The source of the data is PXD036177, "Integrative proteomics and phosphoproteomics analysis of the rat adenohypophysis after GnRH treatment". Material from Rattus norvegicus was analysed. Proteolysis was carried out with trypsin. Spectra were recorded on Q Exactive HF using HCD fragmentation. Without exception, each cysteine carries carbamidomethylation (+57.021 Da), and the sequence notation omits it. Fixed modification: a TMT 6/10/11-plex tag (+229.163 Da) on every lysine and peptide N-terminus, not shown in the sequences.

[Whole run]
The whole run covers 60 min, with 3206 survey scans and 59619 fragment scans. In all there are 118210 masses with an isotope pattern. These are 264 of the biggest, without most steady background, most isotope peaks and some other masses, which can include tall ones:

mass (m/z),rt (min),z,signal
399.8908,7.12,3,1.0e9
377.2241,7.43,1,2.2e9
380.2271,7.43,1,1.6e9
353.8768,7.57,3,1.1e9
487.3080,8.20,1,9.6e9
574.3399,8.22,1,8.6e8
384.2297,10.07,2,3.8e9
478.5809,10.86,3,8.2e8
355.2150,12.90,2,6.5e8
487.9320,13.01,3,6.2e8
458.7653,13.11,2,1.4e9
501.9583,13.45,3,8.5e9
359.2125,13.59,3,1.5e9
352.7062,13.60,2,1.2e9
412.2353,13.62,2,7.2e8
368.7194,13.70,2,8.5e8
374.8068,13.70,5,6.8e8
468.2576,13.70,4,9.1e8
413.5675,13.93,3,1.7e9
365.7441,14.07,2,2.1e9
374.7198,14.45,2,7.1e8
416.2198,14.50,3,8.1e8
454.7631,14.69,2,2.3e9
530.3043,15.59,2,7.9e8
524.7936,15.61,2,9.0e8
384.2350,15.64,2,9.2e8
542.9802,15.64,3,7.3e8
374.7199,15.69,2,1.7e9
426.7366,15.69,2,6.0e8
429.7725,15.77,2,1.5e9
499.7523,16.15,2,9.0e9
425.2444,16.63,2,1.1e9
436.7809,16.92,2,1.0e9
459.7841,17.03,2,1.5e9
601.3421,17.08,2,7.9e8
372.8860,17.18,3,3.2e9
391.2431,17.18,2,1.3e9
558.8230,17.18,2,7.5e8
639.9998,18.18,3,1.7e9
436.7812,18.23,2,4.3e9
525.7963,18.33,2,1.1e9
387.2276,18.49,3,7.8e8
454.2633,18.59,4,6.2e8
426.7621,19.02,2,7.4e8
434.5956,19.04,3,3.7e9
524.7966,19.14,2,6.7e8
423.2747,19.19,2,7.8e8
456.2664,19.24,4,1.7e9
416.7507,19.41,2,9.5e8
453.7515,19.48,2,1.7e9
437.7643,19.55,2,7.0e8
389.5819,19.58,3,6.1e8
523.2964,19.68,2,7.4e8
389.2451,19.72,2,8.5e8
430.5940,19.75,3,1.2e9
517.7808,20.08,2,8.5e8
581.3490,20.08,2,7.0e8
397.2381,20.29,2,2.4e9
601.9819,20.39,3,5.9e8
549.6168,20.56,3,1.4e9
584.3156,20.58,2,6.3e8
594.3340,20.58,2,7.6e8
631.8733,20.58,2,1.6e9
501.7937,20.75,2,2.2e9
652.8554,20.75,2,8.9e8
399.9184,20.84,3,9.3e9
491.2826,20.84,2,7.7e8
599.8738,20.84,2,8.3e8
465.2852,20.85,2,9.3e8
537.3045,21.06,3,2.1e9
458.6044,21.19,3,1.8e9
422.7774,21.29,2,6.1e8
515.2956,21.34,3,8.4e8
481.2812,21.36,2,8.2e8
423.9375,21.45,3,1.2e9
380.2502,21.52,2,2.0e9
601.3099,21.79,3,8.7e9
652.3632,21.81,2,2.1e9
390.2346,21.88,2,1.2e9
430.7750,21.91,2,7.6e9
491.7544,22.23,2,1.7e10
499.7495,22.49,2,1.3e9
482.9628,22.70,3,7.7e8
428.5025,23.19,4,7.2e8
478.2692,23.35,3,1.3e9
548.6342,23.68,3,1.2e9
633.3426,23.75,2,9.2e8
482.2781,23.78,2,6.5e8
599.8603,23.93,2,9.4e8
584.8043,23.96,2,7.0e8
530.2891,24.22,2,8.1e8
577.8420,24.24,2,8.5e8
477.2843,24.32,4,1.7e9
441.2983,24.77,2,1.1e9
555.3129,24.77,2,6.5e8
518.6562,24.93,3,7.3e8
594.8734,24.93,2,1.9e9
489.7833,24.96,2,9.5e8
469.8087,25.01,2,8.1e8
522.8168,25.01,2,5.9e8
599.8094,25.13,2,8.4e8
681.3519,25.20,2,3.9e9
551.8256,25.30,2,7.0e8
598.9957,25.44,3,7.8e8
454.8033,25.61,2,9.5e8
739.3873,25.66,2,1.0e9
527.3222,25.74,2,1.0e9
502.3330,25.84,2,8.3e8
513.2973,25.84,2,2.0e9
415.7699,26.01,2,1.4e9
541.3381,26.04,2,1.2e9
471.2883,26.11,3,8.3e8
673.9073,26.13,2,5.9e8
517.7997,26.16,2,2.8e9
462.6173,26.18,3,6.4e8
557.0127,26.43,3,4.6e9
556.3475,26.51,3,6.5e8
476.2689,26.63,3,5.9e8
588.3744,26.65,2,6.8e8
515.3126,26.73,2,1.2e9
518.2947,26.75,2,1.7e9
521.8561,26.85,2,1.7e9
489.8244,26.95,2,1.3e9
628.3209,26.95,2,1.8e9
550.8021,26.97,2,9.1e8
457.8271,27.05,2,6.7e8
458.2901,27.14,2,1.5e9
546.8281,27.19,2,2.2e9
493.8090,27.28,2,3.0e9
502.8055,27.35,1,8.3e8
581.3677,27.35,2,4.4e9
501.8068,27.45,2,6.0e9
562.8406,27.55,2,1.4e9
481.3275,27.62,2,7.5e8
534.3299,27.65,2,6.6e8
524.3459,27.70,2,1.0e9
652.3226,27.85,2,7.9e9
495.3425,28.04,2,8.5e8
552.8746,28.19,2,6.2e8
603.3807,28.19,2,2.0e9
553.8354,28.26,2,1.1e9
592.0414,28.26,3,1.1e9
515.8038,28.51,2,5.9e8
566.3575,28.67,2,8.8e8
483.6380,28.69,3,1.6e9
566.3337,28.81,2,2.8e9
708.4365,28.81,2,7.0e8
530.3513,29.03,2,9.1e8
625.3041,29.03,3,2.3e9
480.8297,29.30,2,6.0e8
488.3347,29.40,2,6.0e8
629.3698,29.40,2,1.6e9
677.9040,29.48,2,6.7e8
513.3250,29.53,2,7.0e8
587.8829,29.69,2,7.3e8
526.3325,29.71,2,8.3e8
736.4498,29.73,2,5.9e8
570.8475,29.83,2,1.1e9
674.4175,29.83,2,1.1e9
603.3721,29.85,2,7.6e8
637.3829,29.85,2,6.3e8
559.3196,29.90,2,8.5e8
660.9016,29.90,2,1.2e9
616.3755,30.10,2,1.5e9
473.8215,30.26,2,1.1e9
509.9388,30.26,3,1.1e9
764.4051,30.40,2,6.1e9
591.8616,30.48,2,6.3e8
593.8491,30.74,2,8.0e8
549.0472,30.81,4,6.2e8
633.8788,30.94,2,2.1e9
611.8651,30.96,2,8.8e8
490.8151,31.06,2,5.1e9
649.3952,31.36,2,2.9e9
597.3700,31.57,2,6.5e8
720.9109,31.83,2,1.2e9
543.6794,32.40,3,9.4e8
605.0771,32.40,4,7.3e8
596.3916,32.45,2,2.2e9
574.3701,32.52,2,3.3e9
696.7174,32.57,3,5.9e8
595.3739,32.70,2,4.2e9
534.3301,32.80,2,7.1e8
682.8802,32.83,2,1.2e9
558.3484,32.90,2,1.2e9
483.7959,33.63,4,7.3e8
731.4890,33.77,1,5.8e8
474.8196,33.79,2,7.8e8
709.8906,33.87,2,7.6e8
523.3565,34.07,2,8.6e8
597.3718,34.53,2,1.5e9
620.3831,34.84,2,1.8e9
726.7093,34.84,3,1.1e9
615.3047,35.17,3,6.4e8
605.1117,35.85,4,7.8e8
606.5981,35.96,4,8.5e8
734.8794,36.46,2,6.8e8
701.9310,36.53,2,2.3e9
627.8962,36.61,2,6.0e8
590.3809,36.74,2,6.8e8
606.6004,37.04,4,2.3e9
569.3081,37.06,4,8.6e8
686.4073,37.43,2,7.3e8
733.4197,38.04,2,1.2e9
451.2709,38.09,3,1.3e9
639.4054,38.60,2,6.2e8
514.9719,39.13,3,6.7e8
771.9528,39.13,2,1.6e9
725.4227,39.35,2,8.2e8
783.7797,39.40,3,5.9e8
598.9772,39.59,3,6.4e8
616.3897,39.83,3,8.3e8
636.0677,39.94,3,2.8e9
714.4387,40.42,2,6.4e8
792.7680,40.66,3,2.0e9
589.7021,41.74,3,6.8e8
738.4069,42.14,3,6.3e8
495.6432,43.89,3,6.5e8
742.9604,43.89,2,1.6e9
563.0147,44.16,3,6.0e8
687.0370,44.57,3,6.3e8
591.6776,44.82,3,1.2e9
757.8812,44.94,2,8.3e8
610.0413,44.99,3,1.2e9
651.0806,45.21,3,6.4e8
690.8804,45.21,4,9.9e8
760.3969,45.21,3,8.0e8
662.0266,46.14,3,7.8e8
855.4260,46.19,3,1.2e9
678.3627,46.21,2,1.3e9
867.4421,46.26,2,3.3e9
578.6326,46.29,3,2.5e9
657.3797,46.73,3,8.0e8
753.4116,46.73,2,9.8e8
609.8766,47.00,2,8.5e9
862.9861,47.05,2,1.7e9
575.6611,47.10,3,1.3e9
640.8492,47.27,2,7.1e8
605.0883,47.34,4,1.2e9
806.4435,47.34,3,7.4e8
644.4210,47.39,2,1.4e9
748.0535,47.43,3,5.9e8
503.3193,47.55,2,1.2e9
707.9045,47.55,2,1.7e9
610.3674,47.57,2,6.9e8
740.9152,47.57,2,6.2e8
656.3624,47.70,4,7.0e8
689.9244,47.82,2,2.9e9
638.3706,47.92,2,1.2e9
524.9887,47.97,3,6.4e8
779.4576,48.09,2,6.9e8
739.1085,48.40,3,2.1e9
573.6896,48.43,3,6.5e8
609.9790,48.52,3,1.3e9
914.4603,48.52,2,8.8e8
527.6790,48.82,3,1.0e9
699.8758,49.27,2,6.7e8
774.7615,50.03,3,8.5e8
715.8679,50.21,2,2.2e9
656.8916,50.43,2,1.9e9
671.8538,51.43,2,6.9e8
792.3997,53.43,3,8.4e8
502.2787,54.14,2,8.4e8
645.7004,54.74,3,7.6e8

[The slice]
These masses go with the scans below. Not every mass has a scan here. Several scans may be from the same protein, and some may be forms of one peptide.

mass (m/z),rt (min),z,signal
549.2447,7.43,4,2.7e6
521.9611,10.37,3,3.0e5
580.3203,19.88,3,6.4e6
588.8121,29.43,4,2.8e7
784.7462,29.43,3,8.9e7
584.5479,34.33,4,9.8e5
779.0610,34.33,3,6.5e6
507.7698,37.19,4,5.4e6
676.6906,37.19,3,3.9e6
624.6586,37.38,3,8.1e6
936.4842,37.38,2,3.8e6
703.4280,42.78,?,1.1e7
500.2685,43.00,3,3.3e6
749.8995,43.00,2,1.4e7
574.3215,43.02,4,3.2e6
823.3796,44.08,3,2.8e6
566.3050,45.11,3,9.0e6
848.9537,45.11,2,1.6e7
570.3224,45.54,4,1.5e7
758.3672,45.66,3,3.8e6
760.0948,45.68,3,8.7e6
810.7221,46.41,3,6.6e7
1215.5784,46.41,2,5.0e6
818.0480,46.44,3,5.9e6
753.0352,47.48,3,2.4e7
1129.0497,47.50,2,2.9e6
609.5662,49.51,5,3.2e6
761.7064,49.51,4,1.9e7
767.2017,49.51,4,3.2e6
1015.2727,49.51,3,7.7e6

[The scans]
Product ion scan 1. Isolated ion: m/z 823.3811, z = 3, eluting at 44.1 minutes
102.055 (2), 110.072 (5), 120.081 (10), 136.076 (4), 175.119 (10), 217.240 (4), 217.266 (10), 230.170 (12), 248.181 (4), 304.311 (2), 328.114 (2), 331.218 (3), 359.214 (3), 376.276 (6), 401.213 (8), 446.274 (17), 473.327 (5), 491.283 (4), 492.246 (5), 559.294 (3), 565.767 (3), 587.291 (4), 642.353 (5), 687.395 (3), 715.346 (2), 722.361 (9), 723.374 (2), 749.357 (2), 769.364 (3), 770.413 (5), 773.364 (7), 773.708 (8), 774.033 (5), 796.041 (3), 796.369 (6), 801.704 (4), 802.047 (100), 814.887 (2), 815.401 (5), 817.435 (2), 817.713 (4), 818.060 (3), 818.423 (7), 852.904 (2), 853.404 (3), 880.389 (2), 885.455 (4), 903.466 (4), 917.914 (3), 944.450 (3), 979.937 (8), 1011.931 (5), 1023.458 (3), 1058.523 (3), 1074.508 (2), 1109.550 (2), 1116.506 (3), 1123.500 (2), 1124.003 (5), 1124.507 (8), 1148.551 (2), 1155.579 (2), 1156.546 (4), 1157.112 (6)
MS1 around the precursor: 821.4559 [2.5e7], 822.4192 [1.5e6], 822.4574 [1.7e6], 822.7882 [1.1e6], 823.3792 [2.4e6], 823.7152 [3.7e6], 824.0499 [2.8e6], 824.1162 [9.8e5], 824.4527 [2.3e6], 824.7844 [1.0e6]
Possible sequences: no reliable match

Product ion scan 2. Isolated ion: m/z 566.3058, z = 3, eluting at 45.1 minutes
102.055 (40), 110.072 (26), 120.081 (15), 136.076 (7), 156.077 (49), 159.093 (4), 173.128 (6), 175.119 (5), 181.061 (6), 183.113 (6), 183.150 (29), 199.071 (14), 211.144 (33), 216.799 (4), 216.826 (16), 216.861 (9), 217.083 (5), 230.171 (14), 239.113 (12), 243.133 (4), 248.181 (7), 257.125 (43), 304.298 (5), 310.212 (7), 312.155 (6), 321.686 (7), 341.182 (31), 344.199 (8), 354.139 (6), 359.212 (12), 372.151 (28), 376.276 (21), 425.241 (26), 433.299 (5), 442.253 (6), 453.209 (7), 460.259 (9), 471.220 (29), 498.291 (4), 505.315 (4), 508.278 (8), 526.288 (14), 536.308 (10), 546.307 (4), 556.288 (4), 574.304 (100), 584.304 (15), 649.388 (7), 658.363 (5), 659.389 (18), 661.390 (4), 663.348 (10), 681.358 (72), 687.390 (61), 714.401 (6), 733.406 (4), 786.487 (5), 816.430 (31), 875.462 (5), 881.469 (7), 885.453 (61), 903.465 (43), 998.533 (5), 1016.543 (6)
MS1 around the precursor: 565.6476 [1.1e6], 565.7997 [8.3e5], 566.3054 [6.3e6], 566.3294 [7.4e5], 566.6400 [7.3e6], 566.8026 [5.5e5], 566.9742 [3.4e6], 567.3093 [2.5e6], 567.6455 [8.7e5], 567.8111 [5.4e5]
Possible sequences:
  ETNLESLPLVDTH: 99%
What each peak is: b3 = 574.304, y6 = 681.358, b6-H2O = 885.453, b4 = 687.390, y1 = 156.077, y2 = 257.125, b6 = 903.465, imm(E) = 102.055, LP internal = 211.144, b5 = 816.430, y6(2+) = 341.182, y4 = 471.220, LP-CO internal = 183.150, y3 = 372.151, PLVD internal = 425.241, imm(H) = 110.072, a4 = 659.389, y5 = 584.304, ES-H2O internal = 199.071, PLVDT internal = 526.288, tag ion = 230.171, y2-H2O = 239.113, b1 = 359.212, y6-H2O = 663.348, b2 = 460.259, y4-H2O = 453.209, y8 = 881.469, PLV internal = 310.212, b7 = 1016.543, y3-H2O = 354.139, b2-H2O = 442.253, ES internal = 217.083, b7-H2O = 998.533, a6 = 875.462, a3 = 546.307, b3-H2O = 556.288, LE internal = 243.133

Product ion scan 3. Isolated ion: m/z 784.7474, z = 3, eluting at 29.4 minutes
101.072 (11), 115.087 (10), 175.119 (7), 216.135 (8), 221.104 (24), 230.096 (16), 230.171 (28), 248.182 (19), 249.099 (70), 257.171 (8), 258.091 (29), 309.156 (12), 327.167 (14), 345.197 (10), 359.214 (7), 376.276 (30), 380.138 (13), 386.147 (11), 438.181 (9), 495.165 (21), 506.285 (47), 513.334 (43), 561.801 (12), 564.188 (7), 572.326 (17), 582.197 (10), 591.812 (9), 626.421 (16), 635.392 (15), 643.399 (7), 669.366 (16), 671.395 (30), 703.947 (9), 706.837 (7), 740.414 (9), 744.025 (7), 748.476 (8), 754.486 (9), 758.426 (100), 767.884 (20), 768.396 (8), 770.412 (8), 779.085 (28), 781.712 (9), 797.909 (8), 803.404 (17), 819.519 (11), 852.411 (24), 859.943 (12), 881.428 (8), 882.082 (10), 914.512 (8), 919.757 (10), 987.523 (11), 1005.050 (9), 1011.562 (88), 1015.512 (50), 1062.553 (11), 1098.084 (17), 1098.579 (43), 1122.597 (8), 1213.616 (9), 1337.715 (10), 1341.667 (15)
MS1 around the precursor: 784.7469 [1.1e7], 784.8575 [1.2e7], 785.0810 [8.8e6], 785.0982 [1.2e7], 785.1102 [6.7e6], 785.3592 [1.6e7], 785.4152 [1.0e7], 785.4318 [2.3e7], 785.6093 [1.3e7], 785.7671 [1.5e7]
Possible sequences:
  EVNVSPCPTQPCQLHK: 99%
What each peak is: b5 = 758.426, y6 = 1011.562, b7 = 1015.512, y6(2+) = 506.285, y2 = 513.334, y1 = 376.276, b4 = 671.395, PC internal = 258.091, tag ion = 230.171, b3 = 572.326, y3 = 626.421, PC-CO internal = 230.096, y9(2+) = 669.366, b10 = 1341.667, PTQ internal = 327.167, PTQ-H2O internal = 309.156, y7-NH3(2+) = 561.801, imm(Q) = 101.072, QPC internal = 386.147, y9 = 1337.715, b9 = 1213.616, b5-H2O = 740.414, y4 = 754.486, y11(2+) = 797.909, y7-NH3 = 1122.597, y5 = 914.512, y2(2+) = 257.171, b1 = 359.214, a4 = 643.399

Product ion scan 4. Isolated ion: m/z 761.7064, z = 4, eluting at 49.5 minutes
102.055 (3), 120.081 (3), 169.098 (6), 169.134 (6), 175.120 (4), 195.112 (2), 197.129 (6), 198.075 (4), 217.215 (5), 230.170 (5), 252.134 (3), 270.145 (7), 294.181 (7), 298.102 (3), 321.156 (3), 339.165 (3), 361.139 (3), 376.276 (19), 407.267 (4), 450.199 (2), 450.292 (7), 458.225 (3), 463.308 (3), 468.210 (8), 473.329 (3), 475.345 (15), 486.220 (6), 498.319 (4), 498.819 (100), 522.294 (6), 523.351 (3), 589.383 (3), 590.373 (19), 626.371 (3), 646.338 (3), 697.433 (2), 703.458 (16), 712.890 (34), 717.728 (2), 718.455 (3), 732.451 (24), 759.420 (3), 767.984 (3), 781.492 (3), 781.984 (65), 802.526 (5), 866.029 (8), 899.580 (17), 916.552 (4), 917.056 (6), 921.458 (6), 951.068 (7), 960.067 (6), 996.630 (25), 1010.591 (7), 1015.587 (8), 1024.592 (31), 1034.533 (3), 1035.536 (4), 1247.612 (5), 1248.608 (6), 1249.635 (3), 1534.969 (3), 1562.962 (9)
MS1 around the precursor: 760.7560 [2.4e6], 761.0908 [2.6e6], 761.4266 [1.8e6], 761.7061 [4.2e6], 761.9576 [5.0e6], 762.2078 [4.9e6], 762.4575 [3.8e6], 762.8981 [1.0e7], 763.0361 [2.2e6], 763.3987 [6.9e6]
Possible sequences:
  GVAGALRPLLQSAVPATSEPPVLDVK: 99%
What each peak is: y7(2+) = 498.819, b14(2+) = 781.984, b19(2+) = 1024.592, y7 = 996.630, b13(2+) = 732.451, y1 = 376.276, y3 = 590.373, y6 = 899.580, y4 = 703.458, y2 = 475.345, b14 = 1562.962, b16(2+) = 866.029, b19-H2O(2+) = 1015.587, PAT internal = 270.145, PPV internal = 294.181, y6(2+) = 450.292, b18-H2O(2+) = 951.068, VP-CO internal = 169.134, PPVLD internal = 522.294, VP internal = 197.129, PA internal = 169.098, PATSE internal = 486.220, b17(2+) iso1 = 917.056, b18(2+) = 960.067, y5 = 802.526, tag ion = 230.170, b17(2+) = 916.552, PPVL internal = 407.267, PAT-H2O internal = 252.134, imm(E) = 102.055, a14 = 1534.969, b10(2+) = 589.383, PP internal = 195.112

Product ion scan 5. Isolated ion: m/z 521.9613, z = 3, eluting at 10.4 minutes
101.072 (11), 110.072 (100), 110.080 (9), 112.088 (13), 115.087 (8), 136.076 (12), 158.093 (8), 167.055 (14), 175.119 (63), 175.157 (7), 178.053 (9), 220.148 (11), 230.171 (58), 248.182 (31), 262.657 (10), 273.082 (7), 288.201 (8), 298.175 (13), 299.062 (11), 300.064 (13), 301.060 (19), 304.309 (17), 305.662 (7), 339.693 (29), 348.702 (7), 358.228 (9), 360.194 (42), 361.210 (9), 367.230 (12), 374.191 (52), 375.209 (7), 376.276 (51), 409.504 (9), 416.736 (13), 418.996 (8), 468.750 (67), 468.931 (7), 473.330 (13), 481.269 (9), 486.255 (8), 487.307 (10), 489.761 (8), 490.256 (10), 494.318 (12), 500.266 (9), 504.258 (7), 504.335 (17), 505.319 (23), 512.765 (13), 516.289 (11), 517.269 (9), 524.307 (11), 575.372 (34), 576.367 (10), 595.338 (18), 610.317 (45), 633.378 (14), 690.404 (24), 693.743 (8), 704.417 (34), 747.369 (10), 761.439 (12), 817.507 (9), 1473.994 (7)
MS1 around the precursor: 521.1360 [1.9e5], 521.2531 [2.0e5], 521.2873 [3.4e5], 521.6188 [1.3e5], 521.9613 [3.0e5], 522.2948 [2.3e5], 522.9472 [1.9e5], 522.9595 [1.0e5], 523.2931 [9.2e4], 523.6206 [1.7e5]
Possible sequences:
  QHDHLEAQK: 99%
What each peak is: imm(H) = 110.072, tag ion = 230.171, b4(2+) = 374.191, y1 = 376.276, b3 = 610.317, y4 = 704.417, y3 = 575.372, y2 = 504.335, imm(Q) = 101.072, precursor-NH3(3+) = 516.289, y2-NH3 = 487.307, b4 = 747.369, b1 = 358.228, y5 = 817.507, b6-H2O(2+) = 486.255, b3(2+) = 305.662

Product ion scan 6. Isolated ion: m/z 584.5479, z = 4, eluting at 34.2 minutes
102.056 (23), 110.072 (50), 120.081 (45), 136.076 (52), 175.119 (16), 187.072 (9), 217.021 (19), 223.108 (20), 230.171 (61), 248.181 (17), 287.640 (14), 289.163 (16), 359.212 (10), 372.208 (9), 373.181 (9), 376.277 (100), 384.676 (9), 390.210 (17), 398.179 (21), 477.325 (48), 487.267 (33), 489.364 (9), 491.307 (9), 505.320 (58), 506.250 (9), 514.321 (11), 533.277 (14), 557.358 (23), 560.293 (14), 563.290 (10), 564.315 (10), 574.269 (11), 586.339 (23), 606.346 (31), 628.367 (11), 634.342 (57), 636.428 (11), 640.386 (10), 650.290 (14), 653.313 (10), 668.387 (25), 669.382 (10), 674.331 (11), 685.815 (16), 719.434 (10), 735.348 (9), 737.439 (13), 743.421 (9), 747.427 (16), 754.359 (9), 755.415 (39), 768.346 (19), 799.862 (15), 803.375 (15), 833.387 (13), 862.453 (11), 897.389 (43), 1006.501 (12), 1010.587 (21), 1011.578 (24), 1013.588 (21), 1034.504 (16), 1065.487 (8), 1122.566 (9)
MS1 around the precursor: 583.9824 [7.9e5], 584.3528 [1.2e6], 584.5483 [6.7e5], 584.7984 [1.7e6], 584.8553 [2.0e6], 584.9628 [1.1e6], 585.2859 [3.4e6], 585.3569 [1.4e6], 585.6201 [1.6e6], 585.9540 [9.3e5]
Possible sequences:
  SQN[+0.9840]GGEPDFHAVEPYTK: 95%
What each peak is: y1 = 376.277, tag ion = 230.171, imm(Y) = 136.076, imm(H) = 110.072, y2 = 477.325, imm(F) = 120.081, imm(E) = 102.056, b11(2+) = 685.815, b13(2+) = 799.862, b6 = 803.375, b3 = 560.293, b10(2+) = 650.290, y4 = 737.439, b5 = 674.331, y3 = 640.386, y4-H2O = 719.434, b12(2+) = 735.348

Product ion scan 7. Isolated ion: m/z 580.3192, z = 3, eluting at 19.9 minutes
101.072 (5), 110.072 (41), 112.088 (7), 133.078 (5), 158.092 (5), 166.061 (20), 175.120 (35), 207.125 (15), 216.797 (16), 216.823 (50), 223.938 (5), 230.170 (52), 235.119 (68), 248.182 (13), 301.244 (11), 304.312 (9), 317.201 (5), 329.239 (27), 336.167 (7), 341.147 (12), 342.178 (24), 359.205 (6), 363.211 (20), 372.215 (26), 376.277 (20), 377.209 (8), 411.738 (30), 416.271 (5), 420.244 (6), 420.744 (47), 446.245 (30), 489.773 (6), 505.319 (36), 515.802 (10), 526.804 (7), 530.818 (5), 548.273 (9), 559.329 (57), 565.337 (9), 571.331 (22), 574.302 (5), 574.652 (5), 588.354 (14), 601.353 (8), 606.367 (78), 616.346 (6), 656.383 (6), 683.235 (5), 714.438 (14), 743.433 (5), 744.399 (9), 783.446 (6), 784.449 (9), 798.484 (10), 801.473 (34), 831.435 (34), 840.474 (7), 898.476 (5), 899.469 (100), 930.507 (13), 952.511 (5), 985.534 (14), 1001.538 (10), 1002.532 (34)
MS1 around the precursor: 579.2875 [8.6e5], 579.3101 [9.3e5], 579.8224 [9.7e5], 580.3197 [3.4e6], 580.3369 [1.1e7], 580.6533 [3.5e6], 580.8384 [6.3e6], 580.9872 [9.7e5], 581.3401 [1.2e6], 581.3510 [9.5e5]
Possible sequences:
  SELPQDPHTEK: 99%
What each peak is: b6 = 899.469, y3 = 606.367, PH internal = 235.119, b3 = 559.329, tag ion = 230.170, y5(2+) = 420.744, imm(H) = 110.072, y2 = 505.319, b2 = 446.245, y5-H2O(2+) = 411.738, y4(2+) = 372.215, y4-H2O(2+) = 363.211, y1 = 376.277, PH-CO internal = 207.125, y3-H2O = 588.354, PQD internal = 341.147, b5 = 784.449, PHT internal = 336.167, y5 = 840.474, b4 = 656.383, y4 = 743.433, b1 = 317.201, imm(Q) = 101.072
Probably mixed in: VSGAGLSPSR (2+), giving y1 = 175.120, y3 = 359.205, b2 = 416.271, b5 = 601.353, y6 = 616.346, b6 = 714.438, y8 = 744.399, b7 = 801.473, y9 = 831.435

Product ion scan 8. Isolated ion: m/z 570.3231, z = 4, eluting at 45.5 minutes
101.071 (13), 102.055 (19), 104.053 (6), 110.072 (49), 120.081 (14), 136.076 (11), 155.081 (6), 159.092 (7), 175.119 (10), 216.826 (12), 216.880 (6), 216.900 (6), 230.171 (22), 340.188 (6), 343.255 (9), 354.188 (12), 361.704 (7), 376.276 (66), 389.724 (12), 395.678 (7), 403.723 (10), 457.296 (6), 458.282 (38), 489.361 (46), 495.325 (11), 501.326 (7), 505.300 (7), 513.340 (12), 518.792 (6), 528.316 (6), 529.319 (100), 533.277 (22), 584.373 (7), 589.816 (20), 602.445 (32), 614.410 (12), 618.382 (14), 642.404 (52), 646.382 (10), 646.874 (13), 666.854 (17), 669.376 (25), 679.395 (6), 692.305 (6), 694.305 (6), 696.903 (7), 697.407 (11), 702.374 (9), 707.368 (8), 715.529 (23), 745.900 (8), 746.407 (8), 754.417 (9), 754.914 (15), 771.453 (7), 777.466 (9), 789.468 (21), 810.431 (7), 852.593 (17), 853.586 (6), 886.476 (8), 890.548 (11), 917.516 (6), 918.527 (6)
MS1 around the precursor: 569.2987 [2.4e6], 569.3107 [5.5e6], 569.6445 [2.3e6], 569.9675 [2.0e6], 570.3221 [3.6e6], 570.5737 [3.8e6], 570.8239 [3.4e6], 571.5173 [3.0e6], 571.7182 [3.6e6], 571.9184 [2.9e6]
Possible sequences:
  LDALQ[+0.9840]DTGMNHHLLLK: 95%
What each peak is: b3 = 529.319, y1 = 376.276, b4 = 642.404, imm(H) = 110.072, y2 = 489.361, b2 = 458.282, y3 = 602.445, y4 = 715.529, tag ion = 230.171, y5 = 852.593, y11(2+) iso1 = 754.914, a4 = 614.410, y10(2+) iso1 = 697.407, y6(2+) = 495.325, y9(2+) = 646.382, y11(2+) = 754.417, b1 = 343.255, y11-NH3(2+) iso1 = 746.407, b6 = 886.476, y11-NH3(2+) = 745.900, y12-NH3(2+) = 810.431, b5 = 771.453, a3 = 501.326, y10(2+) = 696.903, imm(M) = 104.053

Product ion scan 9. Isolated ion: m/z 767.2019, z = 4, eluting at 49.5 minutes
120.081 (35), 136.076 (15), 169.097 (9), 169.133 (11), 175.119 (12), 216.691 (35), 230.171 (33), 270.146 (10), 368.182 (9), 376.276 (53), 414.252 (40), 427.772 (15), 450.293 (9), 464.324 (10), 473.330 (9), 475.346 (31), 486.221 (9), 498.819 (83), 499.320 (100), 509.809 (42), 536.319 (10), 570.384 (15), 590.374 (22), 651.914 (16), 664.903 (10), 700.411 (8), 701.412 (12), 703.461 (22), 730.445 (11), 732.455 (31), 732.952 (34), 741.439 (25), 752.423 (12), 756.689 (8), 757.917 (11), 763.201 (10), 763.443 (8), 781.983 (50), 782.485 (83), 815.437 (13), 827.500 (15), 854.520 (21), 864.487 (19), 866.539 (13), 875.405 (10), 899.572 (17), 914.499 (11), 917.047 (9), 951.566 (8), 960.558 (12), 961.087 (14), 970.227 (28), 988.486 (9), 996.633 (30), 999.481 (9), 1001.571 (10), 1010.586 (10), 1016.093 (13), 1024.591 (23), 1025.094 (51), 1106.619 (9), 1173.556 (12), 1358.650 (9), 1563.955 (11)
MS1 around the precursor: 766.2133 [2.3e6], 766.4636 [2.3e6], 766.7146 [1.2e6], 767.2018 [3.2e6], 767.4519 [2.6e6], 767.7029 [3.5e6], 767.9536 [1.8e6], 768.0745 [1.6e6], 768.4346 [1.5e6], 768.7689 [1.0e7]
Possible sequences:
  GVAGALRPLLQSAVPATSEPPVLDVK with a sodium ion in place of a proton (+21.982 Da); the site is not settled: 40%
What each peak is: y7(2+) iso1 = 499.320, y7(2+) = 498.819, b14(2+) iso1 = 782.485, y1 = 376.276, b14(2+) = 781.983, b13(2+) iso1 = 732.952, tag ion = 230.171, b13(2+) = 732.455, y2 = 475.346, y7 = 996.633, y4 = 703.461, y3 = 590.374, y6 = 899.572, b7(2+) = 427.772, y12(2+) = 752.423, y17(2+) = 1001.571, PAT internal = 270.146, y6(2+) = 450.293, y19(2+) = 1106.619, b18-NH3(2+) = 951.566

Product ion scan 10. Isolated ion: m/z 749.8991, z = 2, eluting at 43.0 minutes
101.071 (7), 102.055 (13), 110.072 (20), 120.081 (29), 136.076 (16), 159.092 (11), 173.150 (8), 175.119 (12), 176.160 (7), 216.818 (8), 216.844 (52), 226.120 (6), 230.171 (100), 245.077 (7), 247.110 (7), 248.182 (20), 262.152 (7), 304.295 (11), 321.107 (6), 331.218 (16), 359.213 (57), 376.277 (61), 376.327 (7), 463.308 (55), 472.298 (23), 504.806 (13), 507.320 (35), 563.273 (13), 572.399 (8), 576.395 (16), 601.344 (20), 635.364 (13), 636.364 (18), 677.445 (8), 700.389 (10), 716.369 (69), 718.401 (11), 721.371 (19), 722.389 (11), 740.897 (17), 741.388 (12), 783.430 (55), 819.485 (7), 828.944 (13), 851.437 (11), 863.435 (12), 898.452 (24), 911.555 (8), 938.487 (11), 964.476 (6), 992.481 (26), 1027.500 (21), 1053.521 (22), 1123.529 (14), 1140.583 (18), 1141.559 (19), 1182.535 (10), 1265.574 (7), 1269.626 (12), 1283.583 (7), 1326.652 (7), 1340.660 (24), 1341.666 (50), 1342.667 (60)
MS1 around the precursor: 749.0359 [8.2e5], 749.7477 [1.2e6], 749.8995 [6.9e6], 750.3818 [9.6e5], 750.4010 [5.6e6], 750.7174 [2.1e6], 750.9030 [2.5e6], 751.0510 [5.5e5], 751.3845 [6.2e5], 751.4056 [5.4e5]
Possible sequences:
  ELEDFEMK: 99%
What each peak is: tag ion = 230.171, b4 = 716.369, y1 = 376.277, b1 = 359.213, y4 = 783.430, y2 = 507.320, imm(F) = 120.081, b6 = 992.481, y5 = 898.452, b2 = 472.298, y6 = 1027.500, b3 = 601.344, y3 = 636.364, y7 = 1140.583, precursor-H2O(2+) = 740.897, a1 = 331.218, b7 = 1123.529, imm(E) = 102.055, precursor-NH3(2+) = 741.388, b5 = 863.435, ED internal = 245.077

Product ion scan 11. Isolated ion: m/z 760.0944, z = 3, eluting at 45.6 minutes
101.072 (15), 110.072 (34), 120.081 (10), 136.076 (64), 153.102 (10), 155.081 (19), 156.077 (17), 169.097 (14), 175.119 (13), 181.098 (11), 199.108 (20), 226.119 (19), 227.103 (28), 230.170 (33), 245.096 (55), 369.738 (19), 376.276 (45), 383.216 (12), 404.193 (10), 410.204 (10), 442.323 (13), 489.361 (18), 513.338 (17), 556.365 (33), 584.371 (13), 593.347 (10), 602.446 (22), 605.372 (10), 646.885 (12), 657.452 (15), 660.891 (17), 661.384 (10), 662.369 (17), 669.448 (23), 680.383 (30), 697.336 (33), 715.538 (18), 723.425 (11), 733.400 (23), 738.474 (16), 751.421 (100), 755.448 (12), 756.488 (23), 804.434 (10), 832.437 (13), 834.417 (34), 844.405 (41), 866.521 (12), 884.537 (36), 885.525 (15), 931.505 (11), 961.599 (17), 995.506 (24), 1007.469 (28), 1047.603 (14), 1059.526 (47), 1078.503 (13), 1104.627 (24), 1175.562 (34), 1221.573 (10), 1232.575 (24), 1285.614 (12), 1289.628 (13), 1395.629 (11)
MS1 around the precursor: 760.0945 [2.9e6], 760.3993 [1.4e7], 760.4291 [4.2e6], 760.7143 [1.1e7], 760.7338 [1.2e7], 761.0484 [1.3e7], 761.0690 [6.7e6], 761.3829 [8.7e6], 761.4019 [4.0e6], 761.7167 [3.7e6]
The same neutral mass as scan 8, at another charge and at about the same time. A modification may sit on another residue here, which would move the fragments between the two sites. Shared peaks include scan 8's y1, y2 and y3.
Possible sequences:
  LDALQDTGMN[+0.9840]HHLLLK: 60%
  LDALQ[+0.9840]DTGMNHHLLLK: 10%
Positional isomers that this scan does not fully resolve.
What each peak is (top candidate): y1 = 376.276, imm(H) = 110.072, tag ion = 230.170, y3 = 602.446, y2 = 489.361, imm(Q) = 101.072, b10 = 1289.628

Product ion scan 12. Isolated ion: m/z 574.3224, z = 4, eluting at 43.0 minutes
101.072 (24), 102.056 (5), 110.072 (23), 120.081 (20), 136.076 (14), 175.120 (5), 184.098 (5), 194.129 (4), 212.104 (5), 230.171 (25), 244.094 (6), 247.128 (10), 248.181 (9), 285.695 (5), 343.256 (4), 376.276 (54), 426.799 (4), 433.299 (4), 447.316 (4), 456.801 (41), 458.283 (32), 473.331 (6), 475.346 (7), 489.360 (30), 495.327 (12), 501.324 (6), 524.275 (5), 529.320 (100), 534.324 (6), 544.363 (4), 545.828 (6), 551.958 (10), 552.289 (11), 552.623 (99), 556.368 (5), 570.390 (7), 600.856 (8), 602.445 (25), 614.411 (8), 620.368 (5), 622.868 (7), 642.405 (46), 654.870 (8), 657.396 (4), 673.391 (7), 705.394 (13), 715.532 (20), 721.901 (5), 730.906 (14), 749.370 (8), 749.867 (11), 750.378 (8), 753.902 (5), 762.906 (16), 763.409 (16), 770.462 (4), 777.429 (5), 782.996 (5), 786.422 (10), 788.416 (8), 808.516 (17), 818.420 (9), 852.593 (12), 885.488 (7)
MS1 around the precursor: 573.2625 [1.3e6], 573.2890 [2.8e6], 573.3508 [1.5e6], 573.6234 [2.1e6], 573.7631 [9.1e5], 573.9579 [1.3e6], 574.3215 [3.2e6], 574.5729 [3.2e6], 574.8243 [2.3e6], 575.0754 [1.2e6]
Compared with scan 8, the neutral mass is about 16.00 Da heavier. Shared peaks include that scan's b3, b4, y1, y2, y3, y4, y5 and y6(2+).
Possible sequences:
  LDALQDTGM[+15.9949]N[+0.9840]HHLLLK: 95%
What each peak is: b3 = 529.320, y1 = 376.276, b4 = 642.405, b2 = 458.283, y2 = 489.360, y3 = 602.445, tag ion = 230.171, imm(Q) = 101.072, imm(H) = 110.072, y4 = 715.532, y11(2+) iso1 = 763.409, y11(2+) = 762.906, y11-CH4SO(2+) = 730.906, y10(2+) = 705.394, y6(2+) = 495.327, y5 = 852.593, y12-NH3(2+) = 818.420, a4 = 614.411, y9(2+) = 654.870, b6 = 885.488, y9-CH4SO(2+) = 622.868, y10-CH4SO(2+) = 673.391, QD internal = 244.094, a3 = 501.324, y11-H2O(2+) = 753.902, b1 = 343.256, y5(2+) = 426.799, b5 = 770.462

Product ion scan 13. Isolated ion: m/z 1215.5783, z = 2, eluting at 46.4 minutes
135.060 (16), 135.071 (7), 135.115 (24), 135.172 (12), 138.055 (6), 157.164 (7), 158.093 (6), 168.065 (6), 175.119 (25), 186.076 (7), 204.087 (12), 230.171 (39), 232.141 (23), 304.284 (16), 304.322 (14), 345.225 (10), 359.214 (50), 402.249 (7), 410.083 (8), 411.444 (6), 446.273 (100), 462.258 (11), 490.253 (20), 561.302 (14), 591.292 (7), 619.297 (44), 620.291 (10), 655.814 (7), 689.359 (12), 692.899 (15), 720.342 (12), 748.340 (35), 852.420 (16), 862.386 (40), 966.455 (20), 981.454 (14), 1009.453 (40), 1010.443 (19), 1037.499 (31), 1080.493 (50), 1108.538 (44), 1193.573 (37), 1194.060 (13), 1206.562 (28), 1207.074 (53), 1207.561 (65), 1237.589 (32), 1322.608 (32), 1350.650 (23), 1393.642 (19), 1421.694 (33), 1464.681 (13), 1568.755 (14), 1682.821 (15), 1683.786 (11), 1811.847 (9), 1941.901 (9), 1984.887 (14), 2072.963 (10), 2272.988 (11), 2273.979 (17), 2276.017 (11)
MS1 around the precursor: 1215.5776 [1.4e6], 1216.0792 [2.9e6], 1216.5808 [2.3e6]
Possible sequences:
  EMEENFALEAANYQDTIGR: 99%
What each peak is: y4 = 446.273, precursor-NH3(2+) = 1207.074, b1 = 359.214, b7 = 1080.493, b3 = 619.297, y10 = 1108.538, b5 = 862.386, b6 = 1009.453, tag ion = 230.171, b8 = 1193.573, b4 = 748.340, y13 = 1421.694, b9 = 1322.608, y11 = 1237.589, y9 = 1037.499, precursor-H2O(2+) = 1206.562, y1 = 175.119, y2 = 232.141, y12 = 1350.650, y8 = 966.455, b2 = 490.253, b10 = 1393.642, y7 = 852.420, y15 = 1682.821, y5 = 561.302, b15 = 1984.887, a6 = 981.454, y14 = 1568.755, b11 = 1464.681, a4 = 720.342, y6 = 689.359, a2 = 462.258, y3 = 345.225, y16 = 1811.847, a3 = 591.292, y1-NH3 = 158.093

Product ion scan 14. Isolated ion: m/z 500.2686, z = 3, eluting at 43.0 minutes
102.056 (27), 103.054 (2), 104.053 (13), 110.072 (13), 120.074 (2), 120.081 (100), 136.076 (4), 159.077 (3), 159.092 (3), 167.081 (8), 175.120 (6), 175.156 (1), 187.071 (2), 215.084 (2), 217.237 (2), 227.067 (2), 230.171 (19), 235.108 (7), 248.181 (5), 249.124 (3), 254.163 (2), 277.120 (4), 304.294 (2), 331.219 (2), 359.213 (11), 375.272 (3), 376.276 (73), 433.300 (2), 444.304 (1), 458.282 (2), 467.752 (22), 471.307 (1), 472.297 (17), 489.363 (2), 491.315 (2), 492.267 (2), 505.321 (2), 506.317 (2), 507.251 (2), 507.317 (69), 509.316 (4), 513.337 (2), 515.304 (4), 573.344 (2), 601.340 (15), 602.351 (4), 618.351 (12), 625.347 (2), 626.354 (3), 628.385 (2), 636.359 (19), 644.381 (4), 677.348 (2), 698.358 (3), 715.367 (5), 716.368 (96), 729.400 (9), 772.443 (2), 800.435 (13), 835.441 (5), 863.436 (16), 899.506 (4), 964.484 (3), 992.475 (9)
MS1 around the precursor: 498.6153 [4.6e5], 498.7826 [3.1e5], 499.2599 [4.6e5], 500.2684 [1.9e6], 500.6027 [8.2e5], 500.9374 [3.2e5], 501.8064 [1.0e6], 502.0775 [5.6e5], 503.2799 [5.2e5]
Same neutral mass as scan 10, at another charge and at about the same time. Shared peaks include that scan's b2, b3, b4, b5, b6, y1, y2 and y3.
Possible sequences:
  ELEDFEMK: 99%
What each peak is: imm(F) = 120.081, b4 = 716.368, y1 = 376.276, y2 = 507.317, imm(E) = 102.056, y3 = 636.359, tag ion = 230.171, b2 = 472.297, b5 = 863.436, b3 = 601.340, imm(M) = 104.053, y3-H2O = 618.351, b1 = 359.213, b6 = 992.475, a5 = 835.441, FE internal = 277.120, b4-H2O = 698.358, FE-CO internal = 249.124, a6 = 964.484, a3 = 573.344, y2(2+) = 254.163, a1 = 331.219, a2 = 444.304

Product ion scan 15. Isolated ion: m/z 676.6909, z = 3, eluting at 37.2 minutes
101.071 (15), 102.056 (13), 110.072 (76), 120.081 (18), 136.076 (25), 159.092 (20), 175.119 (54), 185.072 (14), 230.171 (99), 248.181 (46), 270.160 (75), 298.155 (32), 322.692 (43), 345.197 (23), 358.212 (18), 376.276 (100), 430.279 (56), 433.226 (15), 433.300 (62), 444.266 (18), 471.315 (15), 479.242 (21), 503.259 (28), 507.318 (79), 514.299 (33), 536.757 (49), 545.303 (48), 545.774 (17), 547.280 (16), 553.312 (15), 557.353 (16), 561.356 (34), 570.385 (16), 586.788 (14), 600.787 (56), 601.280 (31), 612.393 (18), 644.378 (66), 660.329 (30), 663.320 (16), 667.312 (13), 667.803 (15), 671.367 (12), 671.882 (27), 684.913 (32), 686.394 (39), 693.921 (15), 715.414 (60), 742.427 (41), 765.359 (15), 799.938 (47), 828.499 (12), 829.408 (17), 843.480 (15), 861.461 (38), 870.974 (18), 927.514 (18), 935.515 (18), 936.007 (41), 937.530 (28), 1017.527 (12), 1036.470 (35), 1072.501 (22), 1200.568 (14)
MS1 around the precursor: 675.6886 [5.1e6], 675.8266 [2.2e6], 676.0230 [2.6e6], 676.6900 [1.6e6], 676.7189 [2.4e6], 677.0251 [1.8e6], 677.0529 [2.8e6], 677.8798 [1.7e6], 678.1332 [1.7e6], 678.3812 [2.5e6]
Possible sequences:
  FHWEQDQIAHMK: 99%
What each peak is: y1 = 376.276, tag ion = 230.171, y2 = 507.318, imm(H) = 110.072, y3 = 644.378, y4 = 715.414, b7(2+) = 600.787, b6(2+) = 536.757, y3(2+) = 322.692, b2 = 514.299, b6 = 1072.501, b5(2+) = 479.242, imm(W) = 159.092, y4(2+) = 358.212, imm(F) = 120.081, imm(Q) = 101.071, b7 = 1200.568, imm(E) = 102.056, y5 = 828.499

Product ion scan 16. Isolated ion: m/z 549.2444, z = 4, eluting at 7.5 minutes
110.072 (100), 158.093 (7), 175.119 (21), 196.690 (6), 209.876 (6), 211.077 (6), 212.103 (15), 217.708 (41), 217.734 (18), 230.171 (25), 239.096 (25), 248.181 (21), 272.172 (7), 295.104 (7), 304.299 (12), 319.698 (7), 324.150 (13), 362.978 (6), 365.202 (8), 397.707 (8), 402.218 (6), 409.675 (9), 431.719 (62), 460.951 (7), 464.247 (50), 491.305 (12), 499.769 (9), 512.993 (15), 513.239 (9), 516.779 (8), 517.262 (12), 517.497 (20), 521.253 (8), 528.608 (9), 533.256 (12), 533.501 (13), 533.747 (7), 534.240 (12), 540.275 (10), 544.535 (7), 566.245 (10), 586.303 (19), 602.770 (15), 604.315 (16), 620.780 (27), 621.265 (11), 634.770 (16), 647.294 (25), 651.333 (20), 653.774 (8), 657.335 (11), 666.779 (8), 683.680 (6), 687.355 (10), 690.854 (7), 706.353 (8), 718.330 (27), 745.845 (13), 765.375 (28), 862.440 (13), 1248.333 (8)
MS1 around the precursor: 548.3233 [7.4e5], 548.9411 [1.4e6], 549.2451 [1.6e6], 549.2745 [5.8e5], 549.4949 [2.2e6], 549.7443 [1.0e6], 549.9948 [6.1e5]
Possible sequences:
  EASSM[+15.9949]HCM[+15.9949]HPNCKD: 90%
What each peak is: imm(H) = 110.072, y5(2+) = 431.719, y4 = 765.375, tag ion = 230.171, y3 = 651.333, b4-H2O = 586.303, b4 = 604.315, y5 = 862.440, y2 = 491.305, b5-CH4SO = 687.355, b9(2+) = 666.779, y8(2+) = 653.774

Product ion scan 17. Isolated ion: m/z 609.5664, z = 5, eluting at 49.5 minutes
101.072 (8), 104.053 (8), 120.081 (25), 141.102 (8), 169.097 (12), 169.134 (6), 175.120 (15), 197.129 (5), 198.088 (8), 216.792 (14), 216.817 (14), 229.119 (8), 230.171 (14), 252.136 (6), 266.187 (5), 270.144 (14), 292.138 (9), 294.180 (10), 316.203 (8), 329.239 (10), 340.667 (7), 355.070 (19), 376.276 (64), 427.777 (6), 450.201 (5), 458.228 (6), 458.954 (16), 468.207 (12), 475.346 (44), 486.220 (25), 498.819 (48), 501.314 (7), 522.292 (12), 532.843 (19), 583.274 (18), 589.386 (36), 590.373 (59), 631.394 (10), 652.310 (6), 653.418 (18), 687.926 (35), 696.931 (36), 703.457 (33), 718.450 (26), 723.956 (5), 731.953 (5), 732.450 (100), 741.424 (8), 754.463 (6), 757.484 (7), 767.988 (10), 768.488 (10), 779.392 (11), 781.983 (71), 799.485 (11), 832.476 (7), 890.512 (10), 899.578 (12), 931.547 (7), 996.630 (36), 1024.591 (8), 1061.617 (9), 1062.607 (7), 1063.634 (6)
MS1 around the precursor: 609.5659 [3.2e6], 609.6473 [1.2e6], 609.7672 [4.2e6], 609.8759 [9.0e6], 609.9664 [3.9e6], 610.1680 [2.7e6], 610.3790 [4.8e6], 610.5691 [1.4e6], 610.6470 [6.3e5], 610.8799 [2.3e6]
Same neutral mass as scan 4, at another charge and at about the same time. Recurring here: that scan's b19(2+), y1, y2, y3, y4, y6, y7 and y7(2+).
Possible sequences:
  GVAGALRPLLQSAVPATSEPPVLDVK: 98%
What each peak is: b13(2+) = 732.450, b14(2+) = 781.983, y1 = 376.276, y3 = 590.373, y7(2+) = 498.819, y2 = 475.346, b10(2+) = 589.386, b12(2+) = 696.931, y7 = 996.630, b12-H2O(2+) = 687.926, y4 = 703.457, PATSE internal = 486.220, b9(2+) = 532.843, PATSEP internal = 583.274, b11(2+) = 653.418, tag ion = 230.171, PAT internal = 270.144, PA internal = 169.097, y6 = 899.578, PPVLD internal = 522.292, PPV internal = 294.180, y12(2+) = 741.424, PA-CO internal = 141.102, LD internal = 229.119, imm(Q) = 101.072, b19(2+) = 1024.591, b7(2+) = 427.777, VP-CO internal = 169.134, PAT-H2O internal = 252.136, VP internal = 197.129
Probably mixed in: VFLENVIR (2+), giving y1 = 175.120, y4 = 501.314, b5 = 832.476, y7 = 890.512, b6 = 931.547

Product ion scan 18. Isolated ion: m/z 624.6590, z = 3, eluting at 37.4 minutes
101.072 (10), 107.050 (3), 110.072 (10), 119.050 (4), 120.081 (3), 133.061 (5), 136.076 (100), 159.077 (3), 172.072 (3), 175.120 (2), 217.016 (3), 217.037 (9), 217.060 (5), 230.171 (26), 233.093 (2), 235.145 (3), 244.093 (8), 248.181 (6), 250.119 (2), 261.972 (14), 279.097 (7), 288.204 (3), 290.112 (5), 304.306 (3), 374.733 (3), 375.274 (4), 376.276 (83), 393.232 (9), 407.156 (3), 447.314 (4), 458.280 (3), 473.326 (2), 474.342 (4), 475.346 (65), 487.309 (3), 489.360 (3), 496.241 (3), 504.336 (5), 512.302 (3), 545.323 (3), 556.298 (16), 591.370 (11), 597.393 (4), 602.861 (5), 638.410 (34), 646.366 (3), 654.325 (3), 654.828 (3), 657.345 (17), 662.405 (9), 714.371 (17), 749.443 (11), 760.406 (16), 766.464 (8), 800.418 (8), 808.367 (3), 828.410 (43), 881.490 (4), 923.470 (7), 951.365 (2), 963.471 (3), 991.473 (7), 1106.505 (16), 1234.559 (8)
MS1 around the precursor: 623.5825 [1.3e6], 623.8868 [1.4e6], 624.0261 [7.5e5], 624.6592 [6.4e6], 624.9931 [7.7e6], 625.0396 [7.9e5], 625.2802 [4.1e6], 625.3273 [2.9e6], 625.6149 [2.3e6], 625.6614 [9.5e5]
Possible sequences:
  YYTGNYDQYVK: 99%
What each peak is: imm(Y) = 136.076, y1 = 376.276, y2 = 475.346, b5 = 828.410, y3 = 638.410, tag ion = 230.171, b3 = 657.345, b4 = 714.371, b2 = 556.298, b7 = 1106.505, y4-NH3 = 749.443, imm(Q) = 101.072, b1 = 393.232, a5 = 800.418, y4 = 766.464, b8 = 1234.559, DQ internal = 244.093, YD internal = 279.097, b6 = 991.473, y5 = 881.490, GN internal = 172.072, YDQ internal = 407.156, TG internal = 159.077

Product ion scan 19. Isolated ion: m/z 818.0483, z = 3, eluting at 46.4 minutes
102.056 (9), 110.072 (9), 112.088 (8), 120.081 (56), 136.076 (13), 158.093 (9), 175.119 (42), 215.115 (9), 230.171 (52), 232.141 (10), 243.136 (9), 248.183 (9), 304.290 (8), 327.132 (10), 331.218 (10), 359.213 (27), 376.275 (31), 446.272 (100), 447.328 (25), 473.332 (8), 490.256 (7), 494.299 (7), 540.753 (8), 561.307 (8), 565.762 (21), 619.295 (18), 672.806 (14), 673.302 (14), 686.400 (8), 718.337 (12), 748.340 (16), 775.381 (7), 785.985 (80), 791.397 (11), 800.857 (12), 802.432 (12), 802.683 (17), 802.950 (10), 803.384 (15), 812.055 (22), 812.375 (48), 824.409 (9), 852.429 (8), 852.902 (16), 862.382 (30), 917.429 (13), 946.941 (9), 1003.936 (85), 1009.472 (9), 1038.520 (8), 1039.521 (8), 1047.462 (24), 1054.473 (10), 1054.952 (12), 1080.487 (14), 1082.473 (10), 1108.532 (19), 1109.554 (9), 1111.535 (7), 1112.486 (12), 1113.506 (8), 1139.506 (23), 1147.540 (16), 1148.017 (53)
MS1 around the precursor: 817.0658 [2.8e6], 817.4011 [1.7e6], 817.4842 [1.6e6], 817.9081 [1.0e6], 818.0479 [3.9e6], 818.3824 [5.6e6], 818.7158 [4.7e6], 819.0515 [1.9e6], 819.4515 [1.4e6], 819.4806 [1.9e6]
Relative to scan 13, the neutral mass is about 21.98 Da heavier. Shared peaks include that scan's b5, b7, y1, y2, y4, y5, y7 and y10.
Possible sequences:
  EMEENFALEAANYQDTIGR with a sodium ion in place of a proton (+21.982 Da); the site is not settled: 90%
What each peak is: y4 = 446.272, imm(F) = 120.081, tag ion = 230.171, precursor-NH3(3+) = 812.375, y1 = 175.119, b5 = 862.382, b1 = 359.213, y18(2+) = 1047.462, y10 = 1108.532, b3 = 619.295, b4 = 748.340, y15(2+) = 852.902, b7 = 1080.487, y16(2+) = 917.429, imm(Y) = 136.076, y2 = 232.141, a1 = 331.218, imm(E) = 102.056, y2-NH3 = 215.115, y1-NH3 = 158.093, imm(R-NH3) = 112.088, y7 = 852.429, y5 = 561.307, b2 = 490.256

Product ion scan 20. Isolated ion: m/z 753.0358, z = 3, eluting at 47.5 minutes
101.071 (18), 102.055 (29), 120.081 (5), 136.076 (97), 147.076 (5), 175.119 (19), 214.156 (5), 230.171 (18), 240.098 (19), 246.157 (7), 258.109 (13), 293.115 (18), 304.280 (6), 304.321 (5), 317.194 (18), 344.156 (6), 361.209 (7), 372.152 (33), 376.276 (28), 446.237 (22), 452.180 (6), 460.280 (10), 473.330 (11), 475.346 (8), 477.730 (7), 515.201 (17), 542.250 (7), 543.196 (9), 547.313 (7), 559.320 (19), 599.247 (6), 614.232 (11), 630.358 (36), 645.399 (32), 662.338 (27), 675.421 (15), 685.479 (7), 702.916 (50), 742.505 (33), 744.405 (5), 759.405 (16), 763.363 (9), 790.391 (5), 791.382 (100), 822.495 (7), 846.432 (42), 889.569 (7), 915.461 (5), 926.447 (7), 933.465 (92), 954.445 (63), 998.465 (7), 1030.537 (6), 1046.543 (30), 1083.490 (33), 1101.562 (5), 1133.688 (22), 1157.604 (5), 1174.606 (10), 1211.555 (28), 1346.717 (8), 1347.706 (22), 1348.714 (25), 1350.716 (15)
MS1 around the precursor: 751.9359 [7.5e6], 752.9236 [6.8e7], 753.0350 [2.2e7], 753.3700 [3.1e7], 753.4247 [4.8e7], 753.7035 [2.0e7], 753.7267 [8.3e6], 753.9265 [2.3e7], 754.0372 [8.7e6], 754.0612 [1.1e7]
Possible sequences:
  MVSDEYEQLSSEALEAAR: 99%
What each peak is: b5 = 791.382, imm(Y) = 136.076, y9 = 933.465, b6 = 954.445, y8 = 846.432, y6 = 630.358, b7 = 1083.490, y10 = 1046.543, imm(E) = 102.055, b8 = 1211.555, b4 = 662.338, y4 = 446.237, y5 = 559.320, y1 = 175.119, EQ-H2O internal = 240.098, tag ion = 230.171, imm(Q) = 101.071, y3 = 317.194, EY internal = 293.115, y7 = 759.405, EQ internal = 258.109, y11 = 1174.606, b2 = 460.280, b1 = 361.209, b3 = 547.313, a6 = 926.447, y2 = 246.157, y9-H2O = 915.461

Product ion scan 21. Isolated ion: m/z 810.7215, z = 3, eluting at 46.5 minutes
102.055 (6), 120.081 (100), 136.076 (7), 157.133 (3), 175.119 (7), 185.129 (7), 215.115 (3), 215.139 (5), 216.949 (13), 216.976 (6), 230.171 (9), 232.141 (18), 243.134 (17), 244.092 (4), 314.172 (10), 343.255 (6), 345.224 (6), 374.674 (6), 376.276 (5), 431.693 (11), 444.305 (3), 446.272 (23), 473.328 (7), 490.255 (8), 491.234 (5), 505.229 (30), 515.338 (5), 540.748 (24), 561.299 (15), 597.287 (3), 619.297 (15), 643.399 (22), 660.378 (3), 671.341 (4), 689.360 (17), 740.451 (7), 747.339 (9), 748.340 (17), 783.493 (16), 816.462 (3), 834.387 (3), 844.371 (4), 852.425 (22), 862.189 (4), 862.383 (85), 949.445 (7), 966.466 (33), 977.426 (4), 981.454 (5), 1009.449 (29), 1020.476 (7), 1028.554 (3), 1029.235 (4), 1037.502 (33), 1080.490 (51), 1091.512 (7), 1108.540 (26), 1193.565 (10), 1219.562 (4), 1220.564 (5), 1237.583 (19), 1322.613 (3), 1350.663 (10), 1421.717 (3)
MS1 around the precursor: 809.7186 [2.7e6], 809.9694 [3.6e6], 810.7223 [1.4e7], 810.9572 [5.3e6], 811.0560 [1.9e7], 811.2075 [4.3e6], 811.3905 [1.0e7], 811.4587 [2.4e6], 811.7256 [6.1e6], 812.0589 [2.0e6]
The same neutral mass as scan 13, at another charge and at about the same time. The peaks in common include scan 13's y5, y6, y7, y8, y9, y10, y11 and y12.
Possible sequences:
  EMEENFALEAANYQDTIGR: 99%
What each peak is: imm(F) = 120.081, b5 = 862.383, b7 = 1080.490, y9 = 1037.502, y8 = 966.466, b6 = 1009.449, y10 = 1108.540, y4 = 446.272, y7 = 852.425, y11 = 1237.583, y2 = 232.141, b4 = 748.340, y6 = 689.360, LE internal = 243.134, y5 = 561.299, b3 = 619.297, b8 = 1193.565, ALE internal = 314.172, y12 = 1350.663, tag ion = 230.171, b2 = 490.255, y1 = 175.119, y10-NH3 = 1091.512, imm(Y) = 136.076, AL internal = 185.129, y9-NH3 = 1020.476, y8-NH3 = 949.445, imm(E) = 102.055, y3 = 345.224, a6 = 981.454, y11-NH3 = 1220.564, TI internal = 215.139, y11-H2O = 1219.562, EN internal = 244.092, b5-H2O = 844.371, b9 = 1322.613, AL-CO internal = 157.133, a5 = 834.387, y2-NH3 = 215.115

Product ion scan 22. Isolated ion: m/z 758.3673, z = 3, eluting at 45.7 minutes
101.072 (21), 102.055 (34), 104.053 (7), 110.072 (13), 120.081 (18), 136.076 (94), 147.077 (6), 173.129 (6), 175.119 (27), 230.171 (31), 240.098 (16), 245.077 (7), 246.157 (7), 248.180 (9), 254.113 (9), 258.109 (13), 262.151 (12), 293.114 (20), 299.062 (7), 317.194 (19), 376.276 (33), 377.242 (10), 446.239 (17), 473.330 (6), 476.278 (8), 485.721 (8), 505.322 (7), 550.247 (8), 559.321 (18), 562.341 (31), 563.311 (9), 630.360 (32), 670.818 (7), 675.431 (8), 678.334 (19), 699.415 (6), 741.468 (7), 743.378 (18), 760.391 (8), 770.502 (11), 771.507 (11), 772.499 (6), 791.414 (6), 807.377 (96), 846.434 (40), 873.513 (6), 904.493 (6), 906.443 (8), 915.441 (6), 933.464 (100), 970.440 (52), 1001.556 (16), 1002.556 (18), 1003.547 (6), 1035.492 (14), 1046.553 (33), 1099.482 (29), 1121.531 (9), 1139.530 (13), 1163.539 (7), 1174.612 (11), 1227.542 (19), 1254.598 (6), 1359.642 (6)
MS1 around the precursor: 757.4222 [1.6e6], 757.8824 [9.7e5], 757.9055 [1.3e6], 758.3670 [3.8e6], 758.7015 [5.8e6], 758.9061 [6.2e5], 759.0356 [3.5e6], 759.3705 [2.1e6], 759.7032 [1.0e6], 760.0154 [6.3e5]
Against scan 20, the neutral mass is about 15.99 Da heavier. The peaks in common include that scan's y3, y4, y5, y6, y8, y9, y10 and y11. Moved by the same mass: that scan's b2 to 476.278, b3 to 563.311, b4 to 678.334, b5 to 807.377, b6 to 970.440.
Possible sequences:
  M[+15.9949]VSDEYEQLSSEALEAAR: 99%
What each peak is: y9 = 933.464, b5 = 807.377, imm(Y) = 136.076, b6 = 970.440, y8 = 846.434, imm(E) = 102.055, y10 = 1046.553, y6 = 630.360, tag ion = 230.171, b7 = 1099.482, y1 = 175.119, imm(Q) = 101.072, EY internal = 293.114, b8 = 1227.542, b4 = 678.334, y3 = 317.194, b5-CH4SO = 743.378, y5 = 559.321, y4 = 446.239, EQ-H2O internal = 240.098, b7-CH4SO = 1035.492, EQ internal = 258.109, y11 = 1174.612, b3 = 563.311, b6-CH4SO = 906.443, b2 = 476.278, y2 = 246.157, imm(M) = 104.053, DE internal = 245.077, b8-CH4SO = 1163.539

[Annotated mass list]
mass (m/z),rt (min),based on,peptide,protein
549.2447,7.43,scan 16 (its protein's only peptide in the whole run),EASSM[+15.9949]HCM[+15.9949]HPNCKD,"Prostaglandin E synthase 2 (Predicted), isoform CRA_a (A6JU63) (rests on one peptide)"
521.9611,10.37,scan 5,QHDHLEAQK,Nucb2
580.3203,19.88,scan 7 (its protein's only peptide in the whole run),SELPQDPHTEK,Ppp2r5c (rests on one peptide)
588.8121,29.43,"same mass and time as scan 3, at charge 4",EVNVSPCPTQPCQLHK,Npc2
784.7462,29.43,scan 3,EVNVSPCPTQPCQLHK,Npc2
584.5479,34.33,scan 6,SQN[+0.9840]GGEPDFHAVEPYTK,Stat1
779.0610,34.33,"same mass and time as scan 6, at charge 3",SQN[+0.9840]GGEPDFHAVEPYTK,Stat1
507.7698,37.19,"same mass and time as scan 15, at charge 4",FHWEQDQIAHMK,Abcf2
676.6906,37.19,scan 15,FHWEQDQIAHMK,Abcf2
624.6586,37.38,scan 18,YYTGNYDQYVK,Abcf2
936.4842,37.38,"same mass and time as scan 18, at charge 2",YYTGNYDQYVK,Abcf2
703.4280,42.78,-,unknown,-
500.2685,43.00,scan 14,ELEDFEMK,Abcf2
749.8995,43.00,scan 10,ELEDFEMK,Abcf2
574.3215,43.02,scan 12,LDALQDTGM[+15.9949]N[+0.9840]HHLLLK,Nucb2
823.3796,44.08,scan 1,unknown,-
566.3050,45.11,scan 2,ETNLESLPLVDTH,Vim
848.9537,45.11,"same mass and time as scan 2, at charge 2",ETNLESLPLVDTH,Vim
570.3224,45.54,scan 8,LDALQ[+0.9840]DTGMNHHLLLK,Nucb2
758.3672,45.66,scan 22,M[+15.9949]VSDEYEQLSSEALEAAR,Rpl10
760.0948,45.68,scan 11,LDALQDTGMN[+0.9840]HHLLLK (uncertain),"Nucb2, if the peptide is right"
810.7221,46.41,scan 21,EMEENFALEAANYQDTIGR,Vim
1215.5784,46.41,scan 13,EMEENFALEAANYQDTIGR,Vim
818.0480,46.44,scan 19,EMEENFALEAANYQDTIGR with a sodium ion in place of a proton (+21.982 Da); the site is not settled,Vim
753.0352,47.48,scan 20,MVSDEYEQLSSEALEAAR,Rpl10
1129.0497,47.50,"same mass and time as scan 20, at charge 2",MVSDEYEQLSSEALEAAR,Rpl10
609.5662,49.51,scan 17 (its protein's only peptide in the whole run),GVAGALRPLLQSAVPATSEPPVLDVK,Uqcrfs1 (rests on one peptide)
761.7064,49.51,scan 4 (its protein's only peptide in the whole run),GVAGALRPLLQSAVPATSEPPVLDVK,Uqcrfs1 (rests on one peptide)
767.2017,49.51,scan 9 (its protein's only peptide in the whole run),"GVAGALRPLLQSAVPATSEPPVLDVK plus a sodium ion in place of a proton (+21.982 Da), site not determined (only a guess)","Uqcrfs1, if the peptide is right (rests on one peptide)"
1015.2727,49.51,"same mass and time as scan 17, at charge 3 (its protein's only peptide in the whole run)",GVAGALRPLLQSAVPATSEPPVLDVK,Uqcrfs1 (rests on one peptide)

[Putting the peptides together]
- Scans 2, 13, 19 and 21: 2 peptides of Vimentin (Vim, P31000). These scans cover residues 346-364 and 425-437 of its 466 residues.
- Scans 5, 8 and 12: 2 peptides of Nucleobindin-2 (Nucb2, Q9JI85). These scans cover residues 122-137 and 378-386 of its 420 residues. Scan 11 may belong here too.
- Scans 10, 14, 15 and 18: 3 peptides of ATP binding cassette subfamily F member 2 (Abcf2, A0A096MIV5). These scans cover residues 63-70, 309-319 and 332-343 of its 627 residues.